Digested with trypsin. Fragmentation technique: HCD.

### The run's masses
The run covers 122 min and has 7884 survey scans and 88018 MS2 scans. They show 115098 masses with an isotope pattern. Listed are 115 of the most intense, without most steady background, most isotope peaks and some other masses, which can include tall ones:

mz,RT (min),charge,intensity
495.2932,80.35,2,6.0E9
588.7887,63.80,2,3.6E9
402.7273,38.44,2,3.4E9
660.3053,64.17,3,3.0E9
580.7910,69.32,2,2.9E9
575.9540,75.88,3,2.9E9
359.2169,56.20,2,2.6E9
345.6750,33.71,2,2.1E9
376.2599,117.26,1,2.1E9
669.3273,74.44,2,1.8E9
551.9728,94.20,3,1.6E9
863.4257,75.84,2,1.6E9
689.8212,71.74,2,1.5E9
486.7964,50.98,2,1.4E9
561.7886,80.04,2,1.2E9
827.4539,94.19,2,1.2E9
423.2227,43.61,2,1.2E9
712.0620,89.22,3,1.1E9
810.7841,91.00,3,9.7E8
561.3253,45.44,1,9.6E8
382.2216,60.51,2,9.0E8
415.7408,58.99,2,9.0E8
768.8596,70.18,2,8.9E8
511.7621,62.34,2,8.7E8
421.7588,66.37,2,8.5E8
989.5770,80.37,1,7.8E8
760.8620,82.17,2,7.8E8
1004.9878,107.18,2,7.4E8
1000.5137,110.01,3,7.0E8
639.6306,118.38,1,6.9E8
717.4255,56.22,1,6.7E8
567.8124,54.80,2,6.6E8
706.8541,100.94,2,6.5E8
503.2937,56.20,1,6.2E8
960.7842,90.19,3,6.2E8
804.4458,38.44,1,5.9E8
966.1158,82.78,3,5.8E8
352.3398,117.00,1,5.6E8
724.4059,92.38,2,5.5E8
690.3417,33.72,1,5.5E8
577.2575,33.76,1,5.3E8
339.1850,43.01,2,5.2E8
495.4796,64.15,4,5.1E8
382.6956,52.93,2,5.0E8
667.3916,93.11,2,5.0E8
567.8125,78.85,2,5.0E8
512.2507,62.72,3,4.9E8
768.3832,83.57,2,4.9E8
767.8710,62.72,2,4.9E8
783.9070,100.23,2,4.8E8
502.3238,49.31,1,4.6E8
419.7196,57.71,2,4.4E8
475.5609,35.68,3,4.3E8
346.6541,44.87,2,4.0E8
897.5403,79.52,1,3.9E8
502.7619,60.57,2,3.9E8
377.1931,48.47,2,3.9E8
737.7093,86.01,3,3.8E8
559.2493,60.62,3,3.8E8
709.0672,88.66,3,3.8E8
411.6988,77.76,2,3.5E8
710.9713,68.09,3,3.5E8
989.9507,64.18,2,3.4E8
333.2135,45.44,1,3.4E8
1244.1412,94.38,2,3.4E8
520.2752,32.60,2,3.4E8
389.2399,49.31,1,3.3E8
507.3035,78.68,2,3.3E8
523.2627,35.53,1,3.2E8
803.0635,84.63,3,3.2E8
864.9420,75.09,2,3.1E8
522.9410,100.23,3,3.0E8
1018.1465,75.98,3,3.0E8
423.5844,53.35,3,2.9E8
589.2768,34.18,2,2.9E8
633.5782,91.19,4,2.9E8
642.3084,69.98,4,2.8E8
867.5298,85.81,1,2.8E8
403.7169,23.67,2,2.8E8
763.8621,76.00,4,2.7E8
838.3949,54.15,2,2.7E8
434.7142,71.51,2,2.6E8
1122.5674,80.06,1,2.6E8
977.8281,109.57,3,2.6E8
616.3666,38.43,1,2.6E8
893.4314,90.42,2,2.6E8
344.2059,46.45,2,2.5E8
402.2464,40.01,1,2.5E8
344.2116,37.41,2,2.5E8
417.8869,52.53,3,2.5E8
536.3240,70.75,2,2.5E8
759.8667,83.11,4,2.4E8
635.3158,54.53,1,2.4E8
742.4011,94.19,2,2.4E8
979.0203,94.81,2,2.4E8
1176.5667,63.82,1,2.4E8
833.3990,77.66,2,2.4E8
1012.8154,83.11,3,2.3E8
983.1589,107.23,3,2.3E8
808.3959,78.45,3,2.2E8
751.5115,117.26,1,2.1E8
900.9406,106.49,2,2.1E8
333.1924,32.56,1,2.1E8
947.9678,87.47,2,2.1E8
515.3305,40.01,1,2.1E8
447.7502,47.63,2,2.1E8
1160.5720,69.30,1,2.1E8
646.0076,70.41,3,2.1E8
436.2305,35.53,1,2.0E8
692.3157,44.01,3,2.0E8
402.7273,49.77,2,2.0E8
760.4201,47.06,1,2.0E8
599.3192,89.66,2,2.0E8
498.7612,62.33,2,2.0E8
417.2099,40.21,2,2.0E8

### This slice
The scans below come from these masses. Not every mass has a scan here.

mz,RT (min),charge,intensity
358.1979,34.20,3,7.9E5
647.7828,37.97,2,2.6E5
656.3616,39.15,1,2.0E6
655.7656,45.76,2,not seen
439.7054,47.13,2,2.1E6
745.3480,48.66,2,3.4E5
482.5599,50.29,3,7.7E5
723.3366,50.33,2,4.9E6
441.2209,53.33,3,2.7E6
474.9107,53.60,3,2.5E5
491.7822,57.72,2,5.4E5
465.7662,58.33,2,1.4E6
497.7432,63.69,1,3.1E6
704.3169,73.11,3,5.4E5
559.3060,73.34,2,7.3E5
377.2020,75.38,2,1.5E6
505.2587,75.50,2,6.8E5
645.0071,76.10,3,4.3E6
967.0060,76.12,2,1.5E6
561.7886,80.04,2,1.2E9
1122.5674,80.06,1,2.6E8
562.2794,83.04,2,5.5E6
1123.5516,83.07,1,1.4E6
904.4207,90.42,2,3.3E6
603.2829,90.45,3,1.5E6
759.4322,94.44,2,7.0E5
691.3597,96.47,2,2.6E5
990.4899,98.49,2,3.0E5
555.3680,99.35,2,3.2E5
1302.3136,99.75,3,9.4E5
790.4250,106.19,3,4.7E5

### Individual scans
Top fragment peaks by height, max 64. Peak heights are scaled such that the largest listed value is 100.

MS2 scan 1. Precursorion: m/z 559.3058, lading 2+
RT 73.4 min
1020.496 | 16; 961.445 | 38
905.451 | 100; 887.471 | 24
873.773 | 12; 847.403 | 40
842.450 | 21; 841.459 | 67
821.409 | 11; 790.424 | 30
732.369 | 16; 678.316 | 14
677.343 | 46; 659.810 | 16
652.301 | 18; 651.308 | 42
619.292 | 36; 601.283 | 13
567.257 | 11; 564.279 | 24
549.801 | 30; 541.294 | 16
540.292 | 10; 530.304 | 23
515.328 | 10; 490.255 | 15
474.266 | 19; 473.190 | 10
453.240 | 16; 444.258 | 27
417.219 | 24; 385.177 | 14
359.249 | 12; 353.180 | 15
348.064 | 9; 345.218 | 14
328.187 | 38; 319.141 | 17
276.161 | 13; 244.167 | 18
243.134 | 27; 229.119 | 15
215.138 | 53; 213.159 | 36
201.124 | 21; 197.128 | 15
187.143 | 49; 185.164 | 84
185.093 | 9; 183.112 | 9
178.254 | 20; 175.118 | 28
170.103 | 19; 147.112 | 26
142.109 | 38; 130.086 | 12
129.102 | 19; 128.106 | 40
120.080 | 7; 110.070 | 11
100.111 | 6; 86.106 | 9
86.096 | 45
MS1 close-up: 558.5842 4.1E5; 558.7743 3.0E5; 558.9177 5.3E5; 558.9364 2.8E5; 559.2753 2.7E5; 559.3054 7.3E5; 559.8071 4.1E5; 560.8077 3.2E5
Putative peptide: LVDIM(ox)INQR, 99%
Annotated peaks: 905.451 y7, 185.164 a2, 677.343 y5, 86.096 L/I immonium, 328.187 b3, 213.159 b2, 790.424 y6, 175.118 y1, 417.219 y3, 530.304 y4

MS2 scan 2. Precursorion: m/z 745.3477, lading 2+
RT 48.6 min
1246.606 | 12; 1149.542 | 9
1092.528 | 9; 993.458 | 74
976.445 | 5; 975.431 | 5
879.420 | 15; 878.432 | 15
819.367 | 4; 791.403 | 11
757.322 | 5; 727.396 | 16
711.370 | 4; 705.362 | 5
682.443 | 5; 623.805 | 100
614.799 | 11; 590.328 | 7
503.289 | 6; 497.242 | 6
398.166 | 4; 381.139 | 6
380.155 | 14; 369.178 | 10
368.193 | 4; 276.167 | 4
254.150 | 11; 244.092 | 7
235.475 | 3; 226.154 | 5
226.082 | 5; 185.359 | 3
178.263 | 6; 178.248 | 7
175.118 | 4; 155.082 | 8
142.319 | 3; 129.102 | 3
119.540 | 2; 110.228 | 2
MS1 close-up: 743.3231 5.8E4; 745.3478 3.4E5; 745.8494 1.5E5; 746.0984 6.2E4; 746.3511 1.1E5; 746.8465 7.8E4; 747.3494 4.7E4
Putative peptide: ENPGVN(deam)SSNSGAVTR, 80%; else ENPGVNSSN(deam)SGAVTR, 15%
The fragments leave the site open.
Annotated peaks (best match): 623.805 y13++, 993.458 y10, 878.432 y9, 380.155 b4-H2O, 1246.606 y13, 791.403 y8, 254.150 internal PGV, 614.799 y13-H2O++, 369.178 internal PGVN(deam), 1149.542 y12, 1092.528 y11, 155.082 internal PG, 590.328 y6, 244.092 b2, 503.289 y5, 497.242 b5, 381.139 b4-NH3, 976.445 y10-NH3, 226.082 b2-H2O, 975.431 y10-H2O, 368.193 internal NPGV, 398.166 b4, 175.118 y1, 276.167 y2

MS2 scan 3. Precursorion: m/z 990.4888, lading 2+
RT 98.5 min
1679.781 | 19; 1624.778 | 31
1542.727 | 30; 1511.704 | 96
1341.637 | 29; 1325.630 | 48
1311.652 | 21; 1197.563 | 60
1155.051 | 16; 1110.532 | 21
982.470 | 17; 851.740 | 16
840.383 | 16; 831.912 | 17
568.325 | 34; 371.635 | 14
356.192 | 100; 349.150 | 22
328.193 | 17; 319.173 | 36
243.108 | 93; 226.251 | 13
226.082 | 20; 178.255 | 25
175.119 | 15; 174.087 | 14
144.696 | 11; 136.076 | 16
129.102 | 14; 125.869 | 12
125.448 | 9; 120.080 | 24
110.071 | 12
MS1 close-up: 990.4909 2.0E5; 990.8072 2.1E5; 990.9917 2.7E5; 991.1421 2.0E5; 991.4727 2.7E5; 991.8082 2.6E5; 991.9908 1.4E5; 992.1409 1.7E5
Putative peptide: NQLIWQSQNNADFFVR, 99%
Annotated peaks: 356.192 b3, 1511.704 y12, 243.108 b2, 1197.563 y10, 1325.630 y11, 568.325 y4, 1624.778 y13, 120.080 F immonium, 1110.532 y9, 226.082 b2-NH3, 982.470 y8, 328.193 a3, 175.119 y1

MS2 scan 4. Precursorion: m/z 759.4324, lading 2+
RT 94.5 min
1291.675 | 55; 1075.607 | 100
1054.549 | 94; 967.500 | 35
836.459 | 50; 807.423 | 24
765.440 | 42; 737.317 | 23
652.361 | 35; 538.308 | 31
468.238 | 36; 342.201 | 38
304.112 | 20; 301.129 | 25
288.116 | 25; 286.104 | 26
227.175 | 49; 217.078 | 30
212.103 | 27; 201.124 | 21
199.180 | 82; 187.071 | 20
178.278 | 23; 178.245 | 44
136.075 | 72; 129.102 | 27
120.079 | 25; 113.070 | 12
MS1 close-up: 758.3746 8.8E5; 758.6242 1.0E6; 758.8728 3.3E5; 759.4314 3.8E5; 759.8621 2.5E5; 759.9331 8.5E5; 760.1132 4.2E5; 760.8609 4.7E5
Putative peptide: ILDTPNVLAISYAK, 90%
Annotated peaks: 1075.607 y10, 199.180 a2, 136.075 Y immonium, 1291.675 y12, 227.175 b2, 765.440 y7, 342.201 b3, 468.238 y4, 652.361 y6, 538.308 y10++, 217.078 internal DT, 129.102 y1-H2O, 212.103 internal PN, 201.124 y2-NH3

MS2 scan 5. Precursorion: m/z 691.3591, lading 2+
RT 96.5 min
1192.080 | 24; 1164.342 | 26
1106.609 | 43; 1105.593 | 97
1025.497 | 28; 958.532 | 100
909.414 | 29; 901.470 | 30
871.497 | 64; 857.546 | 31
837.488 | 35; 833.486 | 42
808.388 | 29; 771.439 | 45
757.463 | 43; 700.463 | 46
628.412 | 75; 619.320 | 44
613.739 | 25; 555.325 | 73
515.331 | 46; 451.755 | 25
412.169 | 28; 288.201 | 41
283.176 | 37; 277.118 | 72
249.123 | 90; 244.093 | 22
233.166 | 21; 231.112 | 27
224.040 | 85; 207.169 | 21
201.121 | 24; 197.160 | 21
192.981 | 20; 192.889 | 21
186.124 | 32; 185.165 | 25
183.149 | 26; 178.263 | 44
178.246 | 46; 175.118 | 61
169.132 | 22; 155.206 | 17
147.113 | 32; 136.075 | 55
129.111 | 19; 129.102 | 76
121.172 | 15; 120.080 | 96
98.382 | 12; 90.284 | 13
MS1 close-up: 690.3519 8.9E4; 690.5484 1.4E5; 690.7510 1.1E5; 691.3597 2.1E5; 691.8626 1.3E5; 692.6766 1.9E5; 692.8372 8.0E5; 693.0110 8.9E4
Putative peptide: EFFSNEINIIR, 99%
Annotated peaks: 958.532 y8, 1105.593 y9, 120.080 F immonium, 249.123 a2, 628.412 y5, 277.118 b2, 871.497 y7, 175.118 y1, 515.331 y4, 757.463 y6, 288.201 y2, 129.111 R immonium

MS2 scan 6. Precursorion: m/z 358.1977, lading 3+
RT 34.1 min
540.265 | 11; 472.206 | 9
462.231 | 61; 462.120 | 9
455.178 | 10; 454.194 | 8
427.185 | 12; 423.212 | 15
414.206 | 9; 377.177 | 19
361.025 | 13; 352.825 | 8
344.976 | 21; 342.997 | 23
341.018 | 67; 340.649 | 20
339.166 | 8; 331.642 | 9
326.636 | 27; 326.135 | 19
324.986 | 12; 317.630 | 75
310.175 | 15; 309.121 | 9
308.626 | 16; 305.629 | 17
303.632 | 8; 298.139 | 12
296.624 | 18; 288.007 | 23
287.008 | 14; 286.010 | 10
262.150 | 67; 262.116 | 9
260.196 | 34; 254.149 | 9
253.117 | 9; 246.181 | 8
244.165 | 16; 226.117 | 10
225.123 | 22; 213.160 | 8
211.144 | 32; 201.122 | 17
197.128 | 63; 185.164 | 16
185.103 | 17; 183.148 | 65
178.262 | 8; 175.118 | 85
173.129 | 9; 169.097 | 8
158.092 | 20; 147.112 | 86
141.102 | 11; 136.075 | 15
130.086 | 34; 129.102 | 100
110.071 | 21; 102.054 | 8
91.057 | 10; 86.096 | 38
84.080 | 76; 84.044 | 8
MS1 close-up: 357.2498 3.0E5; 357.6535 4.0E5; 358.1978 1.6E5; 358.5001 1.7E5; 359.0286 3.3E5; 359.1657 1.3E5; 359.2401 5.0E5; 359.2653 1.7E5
Putative peptide: KVPAHTEYK, 99%
Annotated peaks: 129.102 y1-H2O, 147.112 y1, 84.080 K-NH3 immonium, 130.086 y1-NH3, 211.144 b2-NH3, 110.071 H immonium, 310.175 y2, 136.075 Y immonium, 423.212 y7++, 540.265 y4, 414.206 y7-H2O++, 102.054 E immonium, 84.044 E-H2O immonium, 339.166 y5++

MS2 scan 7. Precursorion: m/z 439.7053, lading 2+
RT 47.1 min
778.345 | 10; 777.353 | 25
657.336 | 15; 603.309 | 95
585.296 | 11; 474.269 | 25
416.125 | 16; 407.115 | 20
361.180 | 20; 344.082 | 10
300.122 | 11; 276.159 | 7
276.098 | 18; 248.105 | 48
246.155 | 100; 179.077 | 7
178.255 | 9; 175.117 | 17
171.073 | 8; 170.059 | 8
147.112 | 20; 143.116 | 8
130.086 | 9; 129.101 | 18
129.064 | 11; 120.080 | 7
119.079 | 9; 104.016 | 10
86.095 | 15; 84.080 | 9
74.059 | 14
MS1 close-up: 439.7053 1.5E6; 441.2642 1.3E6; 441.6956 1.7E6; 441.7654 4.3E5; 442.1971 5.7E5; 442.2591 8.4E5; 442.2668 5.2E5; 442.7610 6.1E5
Putative peptide: TC[+71.0371]EIDAR, 90%
Annotated peaks: 246.155 y2, 603.309 y5, 248.105 a2, 474.269 y4, 777.353 y6, 361.180 y3, 276.098 b2, 175.117 y1, 86.095 L/I immonium, 74.059 a1, 585.296 y5-H2O

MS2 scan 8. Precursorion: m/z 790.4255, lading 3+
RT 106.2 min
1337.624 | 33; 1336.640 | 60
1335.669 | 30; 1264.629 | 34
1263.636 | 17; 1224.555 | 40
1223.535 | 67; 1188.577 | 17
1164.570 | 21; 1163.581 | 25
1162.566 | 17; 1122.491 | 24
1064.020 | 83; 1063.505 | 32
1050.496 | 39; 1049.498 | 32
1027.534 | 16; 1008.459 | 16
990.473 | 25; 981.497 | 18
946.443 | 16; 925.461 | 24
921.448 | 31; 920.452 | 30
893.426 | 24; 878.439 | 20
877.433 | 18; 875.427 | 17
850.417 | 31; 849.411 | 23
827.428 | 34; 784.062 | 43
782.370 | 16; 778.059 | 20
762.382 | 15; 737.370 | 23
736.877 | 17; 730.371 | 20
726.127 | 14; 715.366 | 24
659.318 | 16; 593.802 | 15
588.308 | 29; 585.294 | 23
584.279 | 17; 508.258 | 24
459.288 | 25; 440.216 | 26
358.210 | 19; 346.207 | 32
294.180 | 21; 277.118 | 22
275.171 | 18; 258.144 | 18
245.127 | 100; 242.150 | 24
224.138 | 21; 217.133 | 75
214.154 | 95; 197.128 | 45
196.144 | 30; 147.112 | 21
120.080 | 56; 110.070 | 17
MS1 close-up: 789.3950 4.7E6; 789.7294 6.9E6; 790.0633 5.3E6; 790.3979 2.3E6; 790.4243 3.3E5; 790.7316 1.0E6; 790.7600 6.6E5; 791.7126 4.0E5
Putative peptide: KPILLFDASDIESITYSSITR, 60%
Annotated peaks: 120.080 F immonium, 827.428 y7, 1027.534 y9

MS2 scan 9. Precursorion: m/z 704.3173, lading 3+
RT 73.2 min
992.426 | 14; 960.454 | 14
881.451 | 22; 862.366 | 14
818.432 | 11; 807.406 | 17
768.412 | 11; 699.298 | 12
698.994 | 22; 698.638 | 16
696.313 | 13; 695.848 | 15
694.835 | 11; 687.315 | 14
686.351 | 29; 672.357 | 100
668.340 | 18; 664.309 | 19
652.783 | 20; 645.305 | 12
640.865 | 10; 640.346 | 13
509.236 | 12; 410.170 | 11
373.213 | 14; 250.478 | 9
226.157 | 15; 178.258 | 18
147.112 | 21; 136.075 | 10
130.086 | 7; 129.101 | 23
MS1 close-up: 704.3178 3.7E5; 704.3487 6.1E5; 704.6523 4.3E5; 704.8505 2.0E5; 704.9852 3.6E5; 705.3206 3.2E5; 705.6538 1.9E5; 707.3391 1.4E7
Putative peptide: KPTAFFDC[+71.0371]HMM[+15.9949]VENPEK, 45%; else KPTAFFDC[+71.0371]HM[+15.9949]MVENPEK, 45%
The fragments leave the site open.
Annotated peaks (best match): 147.112 y1, 652.783 y10++, 807.406 b7, 698.638 precursor-NH3+++, 226.157 b2, 373.213 y3, 130.086 y1-NH3

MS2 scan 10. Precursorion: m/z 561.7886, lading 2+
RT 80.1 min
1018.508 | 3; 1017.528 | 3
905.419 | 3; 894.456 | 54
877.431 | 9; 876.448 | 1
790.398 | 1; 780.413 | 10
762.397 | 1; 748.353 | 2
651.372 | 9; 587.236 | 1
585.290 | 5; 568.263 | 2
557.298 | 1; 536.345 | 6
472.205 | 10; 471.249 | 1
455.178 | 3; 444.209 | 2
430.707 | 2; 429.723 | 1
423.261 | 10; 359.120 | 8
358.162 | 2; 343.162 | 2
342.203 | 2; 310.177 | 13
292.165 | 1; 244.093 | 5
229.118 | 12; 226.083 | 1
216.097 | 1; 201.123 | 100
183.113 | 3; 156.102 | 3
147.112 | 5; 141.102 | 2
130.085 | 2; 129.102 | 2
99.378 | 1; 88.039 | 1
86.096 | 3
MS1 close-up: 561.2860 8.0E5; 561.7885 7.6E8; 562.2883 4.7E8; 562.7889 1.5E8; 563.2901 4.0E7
Putative peptide: DINEDILYK, 99%
Annotated peaks: 201.123 a2, 894.456 y7, 310.177 y2, 229.118 b2, 423.261 y3, 780.413 y6, 472.205 b4, 877.431 y7-NH3, 651.372 y5, 359.120 internal NED, 536.345 y4, 244.093 internal NE, 147.112 y1, 455.178 b4-NH3, 86.096 L/I immonium, 342.203 internal DIL, 444.209 a4, 358.162 internal EDI, 129.102 y1-H2O, 343.162 b3, 130.085 y1-NH3, 587.236 b5, 88.039 a1, 876.448 y7-H2O, 292.165 y2-H2O, 471.249 internal EDIL, 226.083 internal NE-H2O, 216.097 internal NE-CO

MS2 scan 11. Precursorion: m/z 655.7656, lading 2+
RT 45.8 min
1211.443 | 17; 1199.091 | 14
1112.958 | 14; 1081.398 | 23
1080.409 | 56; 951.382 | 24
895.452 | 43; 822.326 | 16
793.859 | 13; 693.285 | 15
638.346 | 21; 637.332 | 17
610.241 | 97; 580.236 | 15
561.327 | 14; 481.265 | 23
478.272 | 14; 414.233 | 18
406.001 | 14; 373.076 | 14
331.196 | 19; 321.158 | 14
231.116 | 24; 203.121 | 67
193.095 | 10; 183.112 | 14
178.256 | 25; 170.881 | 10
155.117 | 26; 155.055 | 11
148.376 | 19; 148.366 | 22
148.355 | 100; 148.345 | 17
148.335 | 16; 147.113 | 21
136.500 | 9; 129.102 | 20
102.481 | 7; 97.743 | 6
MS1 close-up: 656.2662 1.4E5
Putative peptide: VMEEEEQDC[+71.0371]K, 90%
Annotated peaks: 203.121 a2, 1080.409 y8, 231.116 b2, 147.113 y1, 129.102 y1-H2O, 1211.443 y9, 822.326 y6, 693.285 y5, 321.158 y2

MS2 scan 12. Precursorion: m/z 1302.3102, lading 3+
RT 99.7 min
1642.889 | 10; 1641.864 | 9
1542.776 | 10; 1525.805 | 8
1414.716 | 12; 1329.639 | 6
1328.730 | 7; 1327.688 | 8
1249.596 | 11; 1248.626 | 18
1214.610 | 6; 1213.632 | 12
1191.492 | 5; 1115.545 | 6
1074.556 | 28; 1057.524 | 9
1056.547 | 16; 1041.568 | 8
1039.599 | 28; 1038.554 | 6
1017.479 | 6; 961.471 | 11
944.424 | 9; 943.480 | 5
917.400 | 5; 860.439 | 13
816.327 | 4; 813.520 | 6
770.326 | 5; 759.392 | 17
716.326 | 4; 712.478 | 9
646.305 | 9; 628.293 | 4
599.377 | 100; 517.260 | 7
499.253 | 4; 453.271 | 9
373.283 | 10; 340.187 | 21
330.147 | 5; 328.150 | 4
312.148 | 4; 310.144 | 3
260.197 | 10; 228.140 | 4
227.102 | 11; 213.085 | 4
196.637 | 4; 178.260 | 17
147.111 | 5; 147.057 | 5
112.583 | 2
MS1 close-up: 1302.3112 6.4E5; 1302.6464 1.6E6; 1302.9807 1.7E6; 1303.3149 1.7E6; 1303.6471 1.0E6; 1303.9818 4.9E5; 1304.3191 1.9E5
Putative peptide: KSDSVEITTIC[+71.0371]PDVENSQFVVQSNC[+71.0371]PETIPEILK, 90%
Annotated peaks: 599.377 y5, 1074.556 b10, 1039.599 y9, 340.187 internal IPE, 1248.626 b11, 759.392 b7, 1056.547 b10-H2O, 860.439 b8, 1414.716 y12, 1213.632 y10, 961.471 b9, 227.102 internal PE, 373.283 y3, 260.197 y2, 1542.776 y13, 453.271 internal IPEI, 1641.864 y14, 1057.524 b10-NH3, 646.305 b6, 1327.688 y11, 517.260 b5, 1214.610 y21-NH3++, 813.520 y7, 147.111 y1, 943.480 b9-H2O, 628.293 b6-H2O, 499.253 b5-H2O, 328.150 internal PET, 213.085 internal PD

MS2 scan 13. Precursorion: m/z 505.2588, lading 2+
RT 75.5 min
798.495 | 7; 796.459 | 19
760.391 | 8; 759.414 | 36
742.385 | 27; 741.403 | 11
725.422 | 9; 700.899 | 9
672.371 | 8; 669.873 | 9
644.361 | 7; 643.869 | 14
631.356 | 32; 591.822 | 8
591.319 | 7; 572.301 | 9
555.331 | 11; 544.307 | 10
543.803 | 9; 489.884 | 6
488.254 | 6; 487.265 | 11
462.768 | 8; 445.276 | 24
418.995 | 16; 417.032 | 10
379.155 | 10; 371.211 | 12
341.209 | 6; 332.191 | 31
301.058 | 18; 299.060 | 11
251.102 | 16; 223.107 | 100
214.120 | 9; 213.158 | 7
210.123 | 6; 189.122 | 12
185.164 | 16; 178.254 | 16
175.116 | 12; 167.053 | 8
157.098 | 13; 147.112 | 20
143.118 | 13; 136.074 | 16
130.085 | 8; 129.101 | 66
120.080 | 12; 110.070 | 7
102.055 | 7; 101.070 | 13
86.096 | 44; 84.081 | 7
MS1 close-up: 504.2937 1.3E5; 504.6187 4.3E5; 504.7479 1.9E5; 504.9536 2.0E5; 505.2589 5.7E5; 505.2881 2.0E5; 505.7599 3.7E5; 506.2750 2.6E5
Putative peptide: SYQWLGQK, 99%
Annotated peaks: 223.107 a2, 129.101 y1-H2O, 86.096 L/I immonium, 759.414 y6, 631.356 y5, 332.191 y3, 742.385 y6-NH3, 445.276 y4, 147.112 y1, 136.074 Y immonium, 251.102 b2, 101.070 Q immonium, 379.155 b3, 130.085 y1-NH3, 84.081 K-NH3 immonium

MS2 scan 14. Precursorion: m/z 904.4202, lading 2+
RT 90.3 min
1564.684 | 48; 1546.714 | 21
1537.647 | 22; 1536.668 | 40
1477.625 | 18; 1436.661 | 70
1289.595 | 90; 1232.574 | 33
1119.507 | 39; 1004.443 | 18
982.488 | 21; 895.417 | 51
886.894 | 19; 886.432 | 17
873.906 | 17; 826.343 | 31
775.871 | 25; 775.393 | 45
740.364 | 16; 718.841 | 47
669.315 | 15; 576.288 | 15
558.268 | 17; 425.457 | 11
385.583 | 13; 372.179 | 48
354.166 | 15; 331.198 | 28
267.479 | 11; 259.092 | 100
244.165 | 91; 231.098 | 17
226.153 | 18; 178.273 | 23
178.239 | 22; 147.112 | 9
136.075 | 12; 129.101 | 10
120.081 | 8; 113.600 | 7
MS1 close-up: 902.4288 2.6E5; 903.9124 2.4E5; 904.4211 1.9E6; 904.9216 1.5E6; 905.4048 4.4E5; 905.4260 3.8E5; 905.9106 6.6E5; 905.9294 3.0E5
Putative peptide: EEIFGLDTYAAGSTSPK, carrying a sodium ion in place of a proton (+21.982 Da) at an undetermined site, 90%
Annotated peaks: 259.092 b2, 244.165 y2, 1289.595 y13, 1436.661 y14, 895.417 precursor-H2O++, 372.179 b3, 1564.684 b15, 718.841 y14++, 775.393 y15++, 1119.507 y11, 1232.574 y12, 826.343 b7, 331.198 y3, 982.488 y10, 1477.625 b14, 226.153 y2-H2O, 231.098 a2, 576.288 y6, 354.166 b3-H2O, 136.075 Y immonium, 129.101 y1-H2O, 147.112 y1, 120.081 F immonium

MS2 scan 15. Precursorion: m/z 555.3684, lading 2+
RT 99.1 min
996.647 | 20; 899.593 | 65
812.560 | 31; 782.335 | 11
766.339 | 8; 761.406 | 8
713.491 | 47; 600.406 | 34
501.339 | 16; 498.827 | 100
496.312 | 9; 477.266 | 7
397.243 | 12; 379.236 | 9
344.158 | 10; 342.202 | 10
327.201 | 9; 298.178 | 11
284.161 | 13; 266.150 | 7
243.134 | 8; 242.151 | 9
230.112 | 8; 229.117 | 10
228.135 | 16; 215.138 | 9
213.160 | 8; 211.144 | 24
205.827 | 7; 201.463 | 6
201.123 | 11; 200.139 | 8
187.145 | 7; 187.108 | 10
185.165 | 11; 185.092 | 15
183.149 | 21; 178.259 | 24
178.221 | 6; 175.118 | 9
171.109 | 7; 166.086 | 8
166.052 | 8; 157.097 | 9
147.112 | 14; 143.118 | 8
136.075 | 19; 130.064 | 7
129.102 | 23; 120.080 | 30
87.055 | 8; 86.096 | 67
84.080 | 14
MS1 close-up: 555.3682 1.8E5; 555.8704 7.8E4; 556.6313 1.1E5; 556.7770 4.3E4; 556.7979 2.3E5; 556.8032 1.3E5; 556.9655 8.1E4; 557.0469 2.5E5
Putative peptide: LPSVLVLQLK, 99%
Annotated peaks: 498.827 y9++, 86.096 L/I immonium, 899.593 y8, 713.491 y6, 600.406 y5, 812.560 y7, 211.144 b2, 129.102 y1-H2O, 183.149 a2, 996.647 y9, 501.339 y4, 185.092 internal PS, 84.080 K-NH3 immonium, 147.112 y1, 284.161 internal PSV, 397.243 b4, 185.165 internal VL-CO, 298.178 b3, 187.108 internal SV, 242.151 internal LQ, 496.312 internal PSVLV, 157.097 internal PS-CO, 379.236 b4-H2O, 213.160 internal VL, 266.150 internal PSV-H2O

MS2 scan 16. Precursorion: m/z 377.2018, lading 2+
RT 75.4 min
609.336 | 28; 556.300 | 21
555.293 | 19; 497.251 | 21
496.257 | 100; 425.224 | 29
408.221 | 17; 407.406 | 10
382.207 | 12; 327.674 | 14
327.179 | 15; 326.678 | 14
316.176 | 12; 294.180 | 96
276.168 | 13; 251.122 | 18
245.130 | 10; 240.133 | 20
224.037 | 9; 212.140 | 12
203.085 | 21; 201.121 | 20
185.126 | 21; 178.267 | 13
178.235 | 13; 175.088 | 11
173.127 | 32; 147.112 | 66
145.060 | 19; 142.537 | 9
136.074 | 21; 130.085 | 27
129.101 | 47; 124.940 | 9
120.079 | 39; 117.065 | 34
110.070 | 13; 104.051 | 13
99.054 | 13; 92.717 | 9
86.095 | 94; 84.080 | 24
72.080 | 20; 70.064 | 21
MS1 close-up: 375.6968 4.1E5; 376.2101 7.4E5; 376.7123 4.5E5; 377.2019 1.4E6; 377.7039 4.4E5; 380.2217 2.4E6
Putative peptide: GSLAMFK, 99%
Annotated peaks: 496.257 y4, 294.180 y2, 86.095 L/I immonium, 147.112 y1, 129.101 y1-H2O, 120.079 F immonium, 117.065 a2, 173.127 internal SL-CO, 425.224 y3, 609.336 y5, 130.085 y1-NH3, 84.080 K-NH3 immonium, 185.126 internal LA, 203.085 internal AM, 240.133 b3-H2O, 201.121 internal SL, 145.060 b2, 104.051 M immonium, 276.168 y2-H2O, 175.088 internal AM-CO

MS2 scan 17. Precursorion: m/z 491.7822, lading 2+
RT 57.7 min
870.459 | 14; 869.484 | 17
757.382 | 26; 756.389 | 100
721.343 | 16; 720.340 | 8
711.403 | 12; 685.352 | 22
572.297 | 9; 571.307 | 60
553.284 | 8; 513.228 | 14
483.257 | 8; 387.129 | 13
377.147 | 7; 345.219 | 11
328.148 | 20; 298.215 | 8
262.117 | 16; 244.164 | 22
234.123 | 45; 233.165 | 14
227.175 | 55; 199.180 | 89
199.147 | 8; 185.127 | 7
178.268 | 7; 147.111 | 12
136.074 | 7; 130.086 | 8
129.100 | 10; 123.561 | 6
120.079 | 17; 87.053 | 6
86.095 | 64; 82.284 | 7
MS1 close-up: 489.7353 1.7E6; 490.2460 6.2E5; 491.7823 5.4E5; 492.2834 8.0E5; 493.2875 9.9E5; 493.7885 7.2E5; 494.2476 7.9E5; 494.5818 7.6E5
Putative peptide: LLANPETPK, 99%
Annotated peaks: 756.389 y7, 199.180 a2, 86.095 L/I immonium, 571.307 y5, 227.175 b2, 685.352 y6, 244.164 y2, 328.148 internal PET, 869.484 y8, 147.111 y1, 345.219 y3, 130.086 y1-NH3, 298.215 b3, 185.127 internal LA

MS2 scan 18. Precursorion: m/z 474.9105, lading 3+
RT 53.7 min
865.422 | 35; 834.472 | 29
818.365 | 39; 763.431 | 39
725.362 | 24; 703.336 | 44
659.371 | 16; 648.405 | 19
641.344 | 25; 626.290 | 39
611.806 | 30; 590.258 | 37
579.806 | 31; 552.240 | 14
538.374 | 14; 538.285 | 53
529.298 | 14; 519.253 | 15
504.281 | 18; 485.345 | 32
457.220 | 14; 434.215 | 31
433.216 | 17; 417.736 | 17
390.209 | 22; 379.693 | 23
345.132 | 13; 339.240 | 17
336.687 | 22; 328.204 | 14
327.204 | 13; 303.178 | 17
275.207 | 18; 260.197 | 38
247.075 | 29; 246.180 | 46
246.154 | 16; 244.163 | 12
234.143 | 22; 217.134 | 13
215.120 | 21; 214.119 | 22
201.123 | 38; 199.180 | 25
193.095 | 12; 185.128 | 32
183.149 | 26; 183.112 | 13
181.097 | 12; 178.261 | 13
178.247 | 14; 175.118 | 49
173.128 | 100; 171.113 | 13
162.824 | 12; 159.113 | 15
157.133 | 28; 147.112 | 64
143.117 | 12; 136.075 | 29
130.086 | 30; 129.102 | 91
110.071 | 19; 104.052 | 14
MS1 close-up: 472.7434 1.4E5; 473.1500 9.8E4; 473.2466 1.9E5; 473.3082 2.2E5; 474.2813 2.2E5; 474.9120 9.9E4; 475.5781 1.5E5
Putative peptide: SIM(ox)PLSHHESIR, 99%
Annotated peaks: 173.128 a2, 538.285 y9++, 175.118 y1, 201.123 b2, 865.422 y7, 579.806 y10-CH4SO++, 611.806 y10++, 641.344 y5, 110.071 H immonium, 504.281 y4, 433.216 y7++, 104.052 M immonium, 183.112 b2-H2O
Probably mixed in: LADYPIKK, 2+, precursor 474.28. Ions: 147.112 y1, 185.128 b2, 275.207 y2, 485.345 y4, 648.405 y5, 763.431 y6, 834.472 y7

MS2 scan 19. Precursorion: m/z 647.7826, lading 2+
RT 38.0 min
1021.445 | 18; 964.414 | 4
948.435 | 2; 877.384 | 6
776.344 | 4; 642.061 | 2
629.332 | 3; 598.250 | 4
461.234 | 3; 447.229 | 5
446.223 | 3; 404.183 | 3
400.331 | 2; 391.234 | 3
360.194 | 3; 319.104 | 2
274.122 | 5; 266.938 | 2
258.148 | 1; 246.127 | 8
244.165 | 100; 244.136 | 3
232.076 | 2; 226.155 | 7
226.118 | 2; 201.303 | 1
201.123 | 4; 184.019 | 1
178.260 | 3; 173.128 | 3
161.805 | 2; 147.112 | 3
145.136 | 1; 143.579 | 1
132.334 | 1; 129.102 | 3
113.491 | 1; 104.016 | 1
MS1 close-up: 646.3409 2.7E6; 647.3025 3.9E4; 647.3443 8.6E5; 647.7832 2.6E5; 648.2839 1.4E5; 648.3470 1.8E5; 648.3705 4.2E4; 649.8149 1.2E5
Putative peptide: VC[+71.0371]GSTEGENAEK, 90%
Annotated peaks: 1021.445 y10, 246.127 a2, 877.384 y8, 274.122 b2, 776.344 y7, 598.250 y11++, 964.414 y9, 129.102 y1-H2O, 461.234 y4, 147.112 y1, 319.104 internal C[+71.0371]GS, 258.148 y2-H2O

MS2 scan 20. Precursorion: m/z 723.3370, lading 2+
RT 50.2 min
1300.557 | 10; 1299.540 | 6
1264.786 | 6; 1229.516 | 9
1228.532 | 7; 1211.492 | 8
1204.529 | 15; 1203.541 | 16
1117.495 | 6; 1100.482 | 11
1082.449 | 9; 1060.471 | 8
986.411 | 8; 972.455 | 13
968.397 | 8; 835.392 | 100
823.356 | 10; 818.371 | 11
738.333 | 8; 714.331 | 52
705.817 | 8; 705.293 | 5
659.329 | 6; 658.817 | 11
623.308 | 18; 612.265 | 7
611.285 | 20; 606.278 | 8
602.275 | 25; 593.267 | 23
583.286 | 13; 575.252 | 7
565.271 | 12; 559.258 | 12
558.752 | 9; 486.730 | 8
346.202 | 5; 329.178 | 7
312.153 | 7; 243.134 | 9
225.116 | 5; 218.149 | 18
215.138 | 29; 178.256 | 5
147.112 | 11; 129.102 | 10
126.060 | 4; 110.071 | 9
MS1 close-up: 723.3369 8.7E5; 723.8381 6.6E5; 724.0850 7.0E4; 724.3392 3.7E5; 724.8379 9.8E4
Putative peptide: ELSGSHPDYNQAK, 99%
Annotated peaks: 835.392 y7, 714.331 precursor-H2O++, 215.138 a2, 602.275 y11++, 593.267 b6-H2O, 611.285 b6, 218.149 y2, 623.308 y5, 1203.541 y11, 972.455 y8, 583.286 a6, 559.258 y10++ iso1, 147.112 y1, 818.371 y7-NH3, 658.817 y12++, 1100.482 b10, 823.356 b8, 129.102 y1-H2O, 1082.449 b10-H2O, 243.134 b2, 558.752 y10++, 110.071 H immonium, 968.397 b9-H2O, 486.730 y8++, 606.278 y5-NH3, 986.411 b9, 738.333 y6, 1211.492 b11-NH3, 329.178 y3-NH3, 1228.532 b11, 312.153 b3-H2O, 1299.540 b12, 346.202 y3

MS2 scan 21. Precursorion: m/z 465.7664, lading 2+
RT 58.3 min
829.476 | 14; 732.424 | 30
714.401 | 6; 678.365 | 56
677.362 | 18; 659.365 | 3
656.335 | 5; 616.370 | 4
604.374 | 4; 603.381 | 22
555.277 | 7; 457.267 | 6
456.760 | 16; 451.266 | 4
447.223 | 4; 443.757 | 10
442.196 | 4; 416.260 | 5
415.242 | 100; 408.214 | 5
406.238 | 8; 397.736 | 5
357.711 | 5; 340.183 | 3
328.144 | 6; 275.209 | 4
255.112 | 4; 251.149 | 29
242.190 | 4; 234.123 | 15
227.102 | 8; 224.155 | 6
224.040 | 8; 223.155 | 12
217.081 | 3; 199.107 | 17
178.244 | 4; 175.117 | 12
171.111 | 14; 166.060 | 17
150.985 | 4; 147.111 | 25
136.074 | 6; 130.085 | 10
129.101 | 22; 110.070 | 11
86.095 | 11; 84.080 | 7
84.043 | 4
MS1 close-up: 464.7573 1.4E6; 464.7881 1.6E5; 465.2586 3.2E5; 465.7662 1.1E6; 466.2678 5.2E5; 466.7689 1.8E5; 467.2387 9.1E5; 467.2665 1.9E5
Putative peptide: TPESQLKK, 98%
Annotated peaks: 415.242 y7++, 732.424 y6, 147.111 y1, 129.101 y1-H2O, 603.381 y5, 199.107 b2, 456.760 precursor-H2O++, 829.476 y7, 171.111 a2, 86.095 L/I immonium, 130.085 y1-NH3, 406.238 y7-H2O++, 227.102 internal PE, 555.277 internal PESQL, 84.080 K-NH3 immonium, 328.144 b3, 357.711 y6-H2O++, 442.196 internal PESQ, 84.043 E-H2O immonium, 275.209 y2, 217.081 internal ES

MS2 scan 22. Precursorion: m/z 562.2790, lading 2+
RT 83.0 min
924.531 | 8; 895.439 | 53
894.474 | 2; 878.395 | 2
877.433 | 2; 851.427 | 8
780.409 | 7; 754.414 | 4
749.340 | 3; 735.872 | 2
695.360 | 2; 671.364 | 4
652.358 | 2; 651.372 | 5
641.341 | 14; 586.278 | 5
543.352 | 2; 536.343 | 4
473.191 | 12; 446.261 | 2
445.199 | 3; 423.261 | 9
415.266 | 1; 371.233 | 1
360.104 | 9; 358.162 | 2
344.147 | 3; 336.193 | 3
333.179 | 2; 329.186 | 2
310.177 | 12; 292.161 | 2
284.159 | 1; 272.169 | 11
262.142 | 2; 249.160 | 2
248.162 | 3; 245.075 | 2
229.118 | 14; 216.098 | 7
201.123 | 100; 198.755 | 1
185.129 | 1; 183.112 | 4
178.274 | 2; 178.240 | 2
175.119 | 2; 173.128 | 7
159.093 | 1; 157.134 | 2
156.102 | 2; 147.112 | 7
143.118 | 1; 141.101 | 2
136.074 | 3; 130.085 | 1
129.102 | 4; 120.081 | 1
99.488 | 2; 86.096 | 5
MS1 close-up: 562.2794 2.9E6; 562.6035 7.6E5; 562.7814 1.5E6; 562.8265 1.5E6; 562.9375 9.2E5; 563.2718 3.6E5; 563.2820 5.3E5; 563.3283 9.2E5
Compared with scan 10, the neutral mass is about 0.98 Da heavier. The peaks in common include that scan's b2, y1, y2, y3, y4, y5 and y6. Shifted by that mass: that scan's b3 to 344.147, b4 to 473.191, y7 to 895.439.
Putative peptide: DIN(deam)EDILYK, 99%
Annotated peaks: 201.123 a2, 895.439 y7, 229.118 b2, 310.177 y2, 473.191 b4, 423.261 y3, 360.104 internal N(deam)ED, 780.409 y6, 147.112 y1, 651.372 y5, 86.096 L/I immonium, 536.343 y4, 129.102 y1-H2O, 136.074 Y immonium, 344.147 b3, 245.075 internal N(deam)E, 877.433 y7-H2O, 358.162 internal IN(deam)E, 130.085 y1-NH3

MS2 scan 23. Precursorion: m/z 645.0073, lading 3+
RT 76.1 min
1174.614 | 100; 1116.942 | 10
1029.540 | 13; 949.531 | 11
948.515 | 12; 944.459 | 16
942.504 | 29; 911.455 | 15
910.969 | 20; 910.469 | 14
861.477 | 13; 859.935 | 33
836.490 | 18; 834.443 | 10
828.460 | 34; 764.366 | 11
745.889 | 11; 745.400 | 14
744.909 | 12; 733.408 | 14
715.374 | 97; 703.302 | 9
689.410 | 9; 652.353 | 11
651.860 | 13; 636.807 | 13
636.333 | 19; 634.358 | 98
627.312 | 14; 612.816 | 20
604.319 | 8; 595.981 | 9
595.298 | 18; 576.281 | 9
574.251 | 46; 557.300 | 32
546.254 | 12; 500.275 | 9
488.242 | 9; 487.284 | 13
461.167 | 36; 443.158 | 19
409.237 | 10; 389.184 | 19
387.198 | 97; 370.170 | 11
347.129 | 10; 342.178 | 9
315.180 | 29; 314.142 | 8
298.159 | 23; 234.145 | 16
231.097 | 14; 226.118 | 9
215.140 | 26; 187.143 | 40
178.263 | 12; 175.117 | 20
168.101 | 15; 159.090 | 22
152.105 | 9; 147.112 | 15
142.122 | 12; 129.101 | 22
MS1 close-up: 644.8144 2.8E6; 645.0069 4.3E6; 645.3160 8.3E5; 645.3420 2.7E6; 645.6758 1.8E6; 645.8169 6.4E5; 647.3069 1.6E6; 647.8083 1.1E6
Putative peptide: LTTEWKPESQVPQYVK, 99%
Annotated peaks: 1174.614 y10, 634.358 y5, 187.143 a2, 859.935 y14++, 215.140 b2, 159.090 W immonium, 129.101 y1-H2O, 910.969 y15++ iso1, 389.184 internal PQY, 147.112 y1, 910.469 y15++, 861.477 y7, 651.860 y11++, 744.909 y12++, 948.515 y8, 409.237 y3

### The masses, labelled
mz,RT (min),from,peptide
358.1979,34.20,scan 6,KVPAHTEYK
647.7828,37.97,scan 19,VC[+71.0371]GSTEGENAEK
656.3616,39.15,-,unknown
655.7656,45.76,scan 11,VMEEEEQDC[+71.0371]K
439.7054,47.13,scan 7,TC[+71.0371]EIDAR
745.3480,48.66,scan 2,ENPGVN(deam)SSNSGAVTR (site uncertain)
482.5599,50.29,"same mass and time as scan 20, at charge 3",ELSGSHPDYNQAK
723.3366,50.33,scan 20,ELSGSHPDYNQAK
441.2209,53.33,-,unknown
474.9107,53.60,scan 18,SIM(ox)PLSHHESIR
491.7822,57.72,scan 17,LLANPETPK
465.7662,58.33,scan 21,TPESQLKK
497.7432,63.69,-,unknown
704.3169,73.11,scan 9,KPTAFFDC[+71.0371]HMM[+15.9949]VENPEK (site uncertain)
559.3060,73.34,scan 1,LVDIM(ox)INQR
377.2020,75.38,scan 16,GSLAMFK
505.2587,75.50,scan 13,SYQWLGQK
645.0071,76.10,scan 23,LTTEWKPESQVPQYVK
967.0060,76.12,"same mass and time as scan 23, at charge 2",LTTEWKPESQVPQYVK
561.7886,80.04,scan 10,DINEDILYK
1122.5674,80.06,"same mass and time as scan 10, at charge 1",DINEDILYK
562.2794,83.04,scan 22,DIN(deam)EDILYK
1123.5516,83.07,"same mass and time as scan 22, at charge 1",DIN(deam)EDILYK
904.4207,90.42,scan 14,"EEIFGLDTYAAGSTSPK and a sodium ion in place of a proton (+21.982 Da), position not fixed by the fragments"
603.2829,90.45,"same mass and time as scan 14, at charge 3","EEIFGLDTYAAGSTSPK and a sodium ion in place of a proton (+21.982 Da), position not fixed by the fragments"
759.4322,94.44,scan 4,ILDTPNVLAISYAK
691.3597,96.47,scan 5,EFFSNEINIIR
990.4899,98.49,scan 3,NQLIWQSQNNADFFVR
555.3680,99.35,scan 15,LPSVLVLQLK
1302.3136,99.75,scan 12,KSDSVEITTIC[+71.0371]PDVENSQFVVQSNC[+71.0371]PETIPEILK
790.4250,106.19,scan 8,KPILLFDASDIESITYSSITR (uncertain)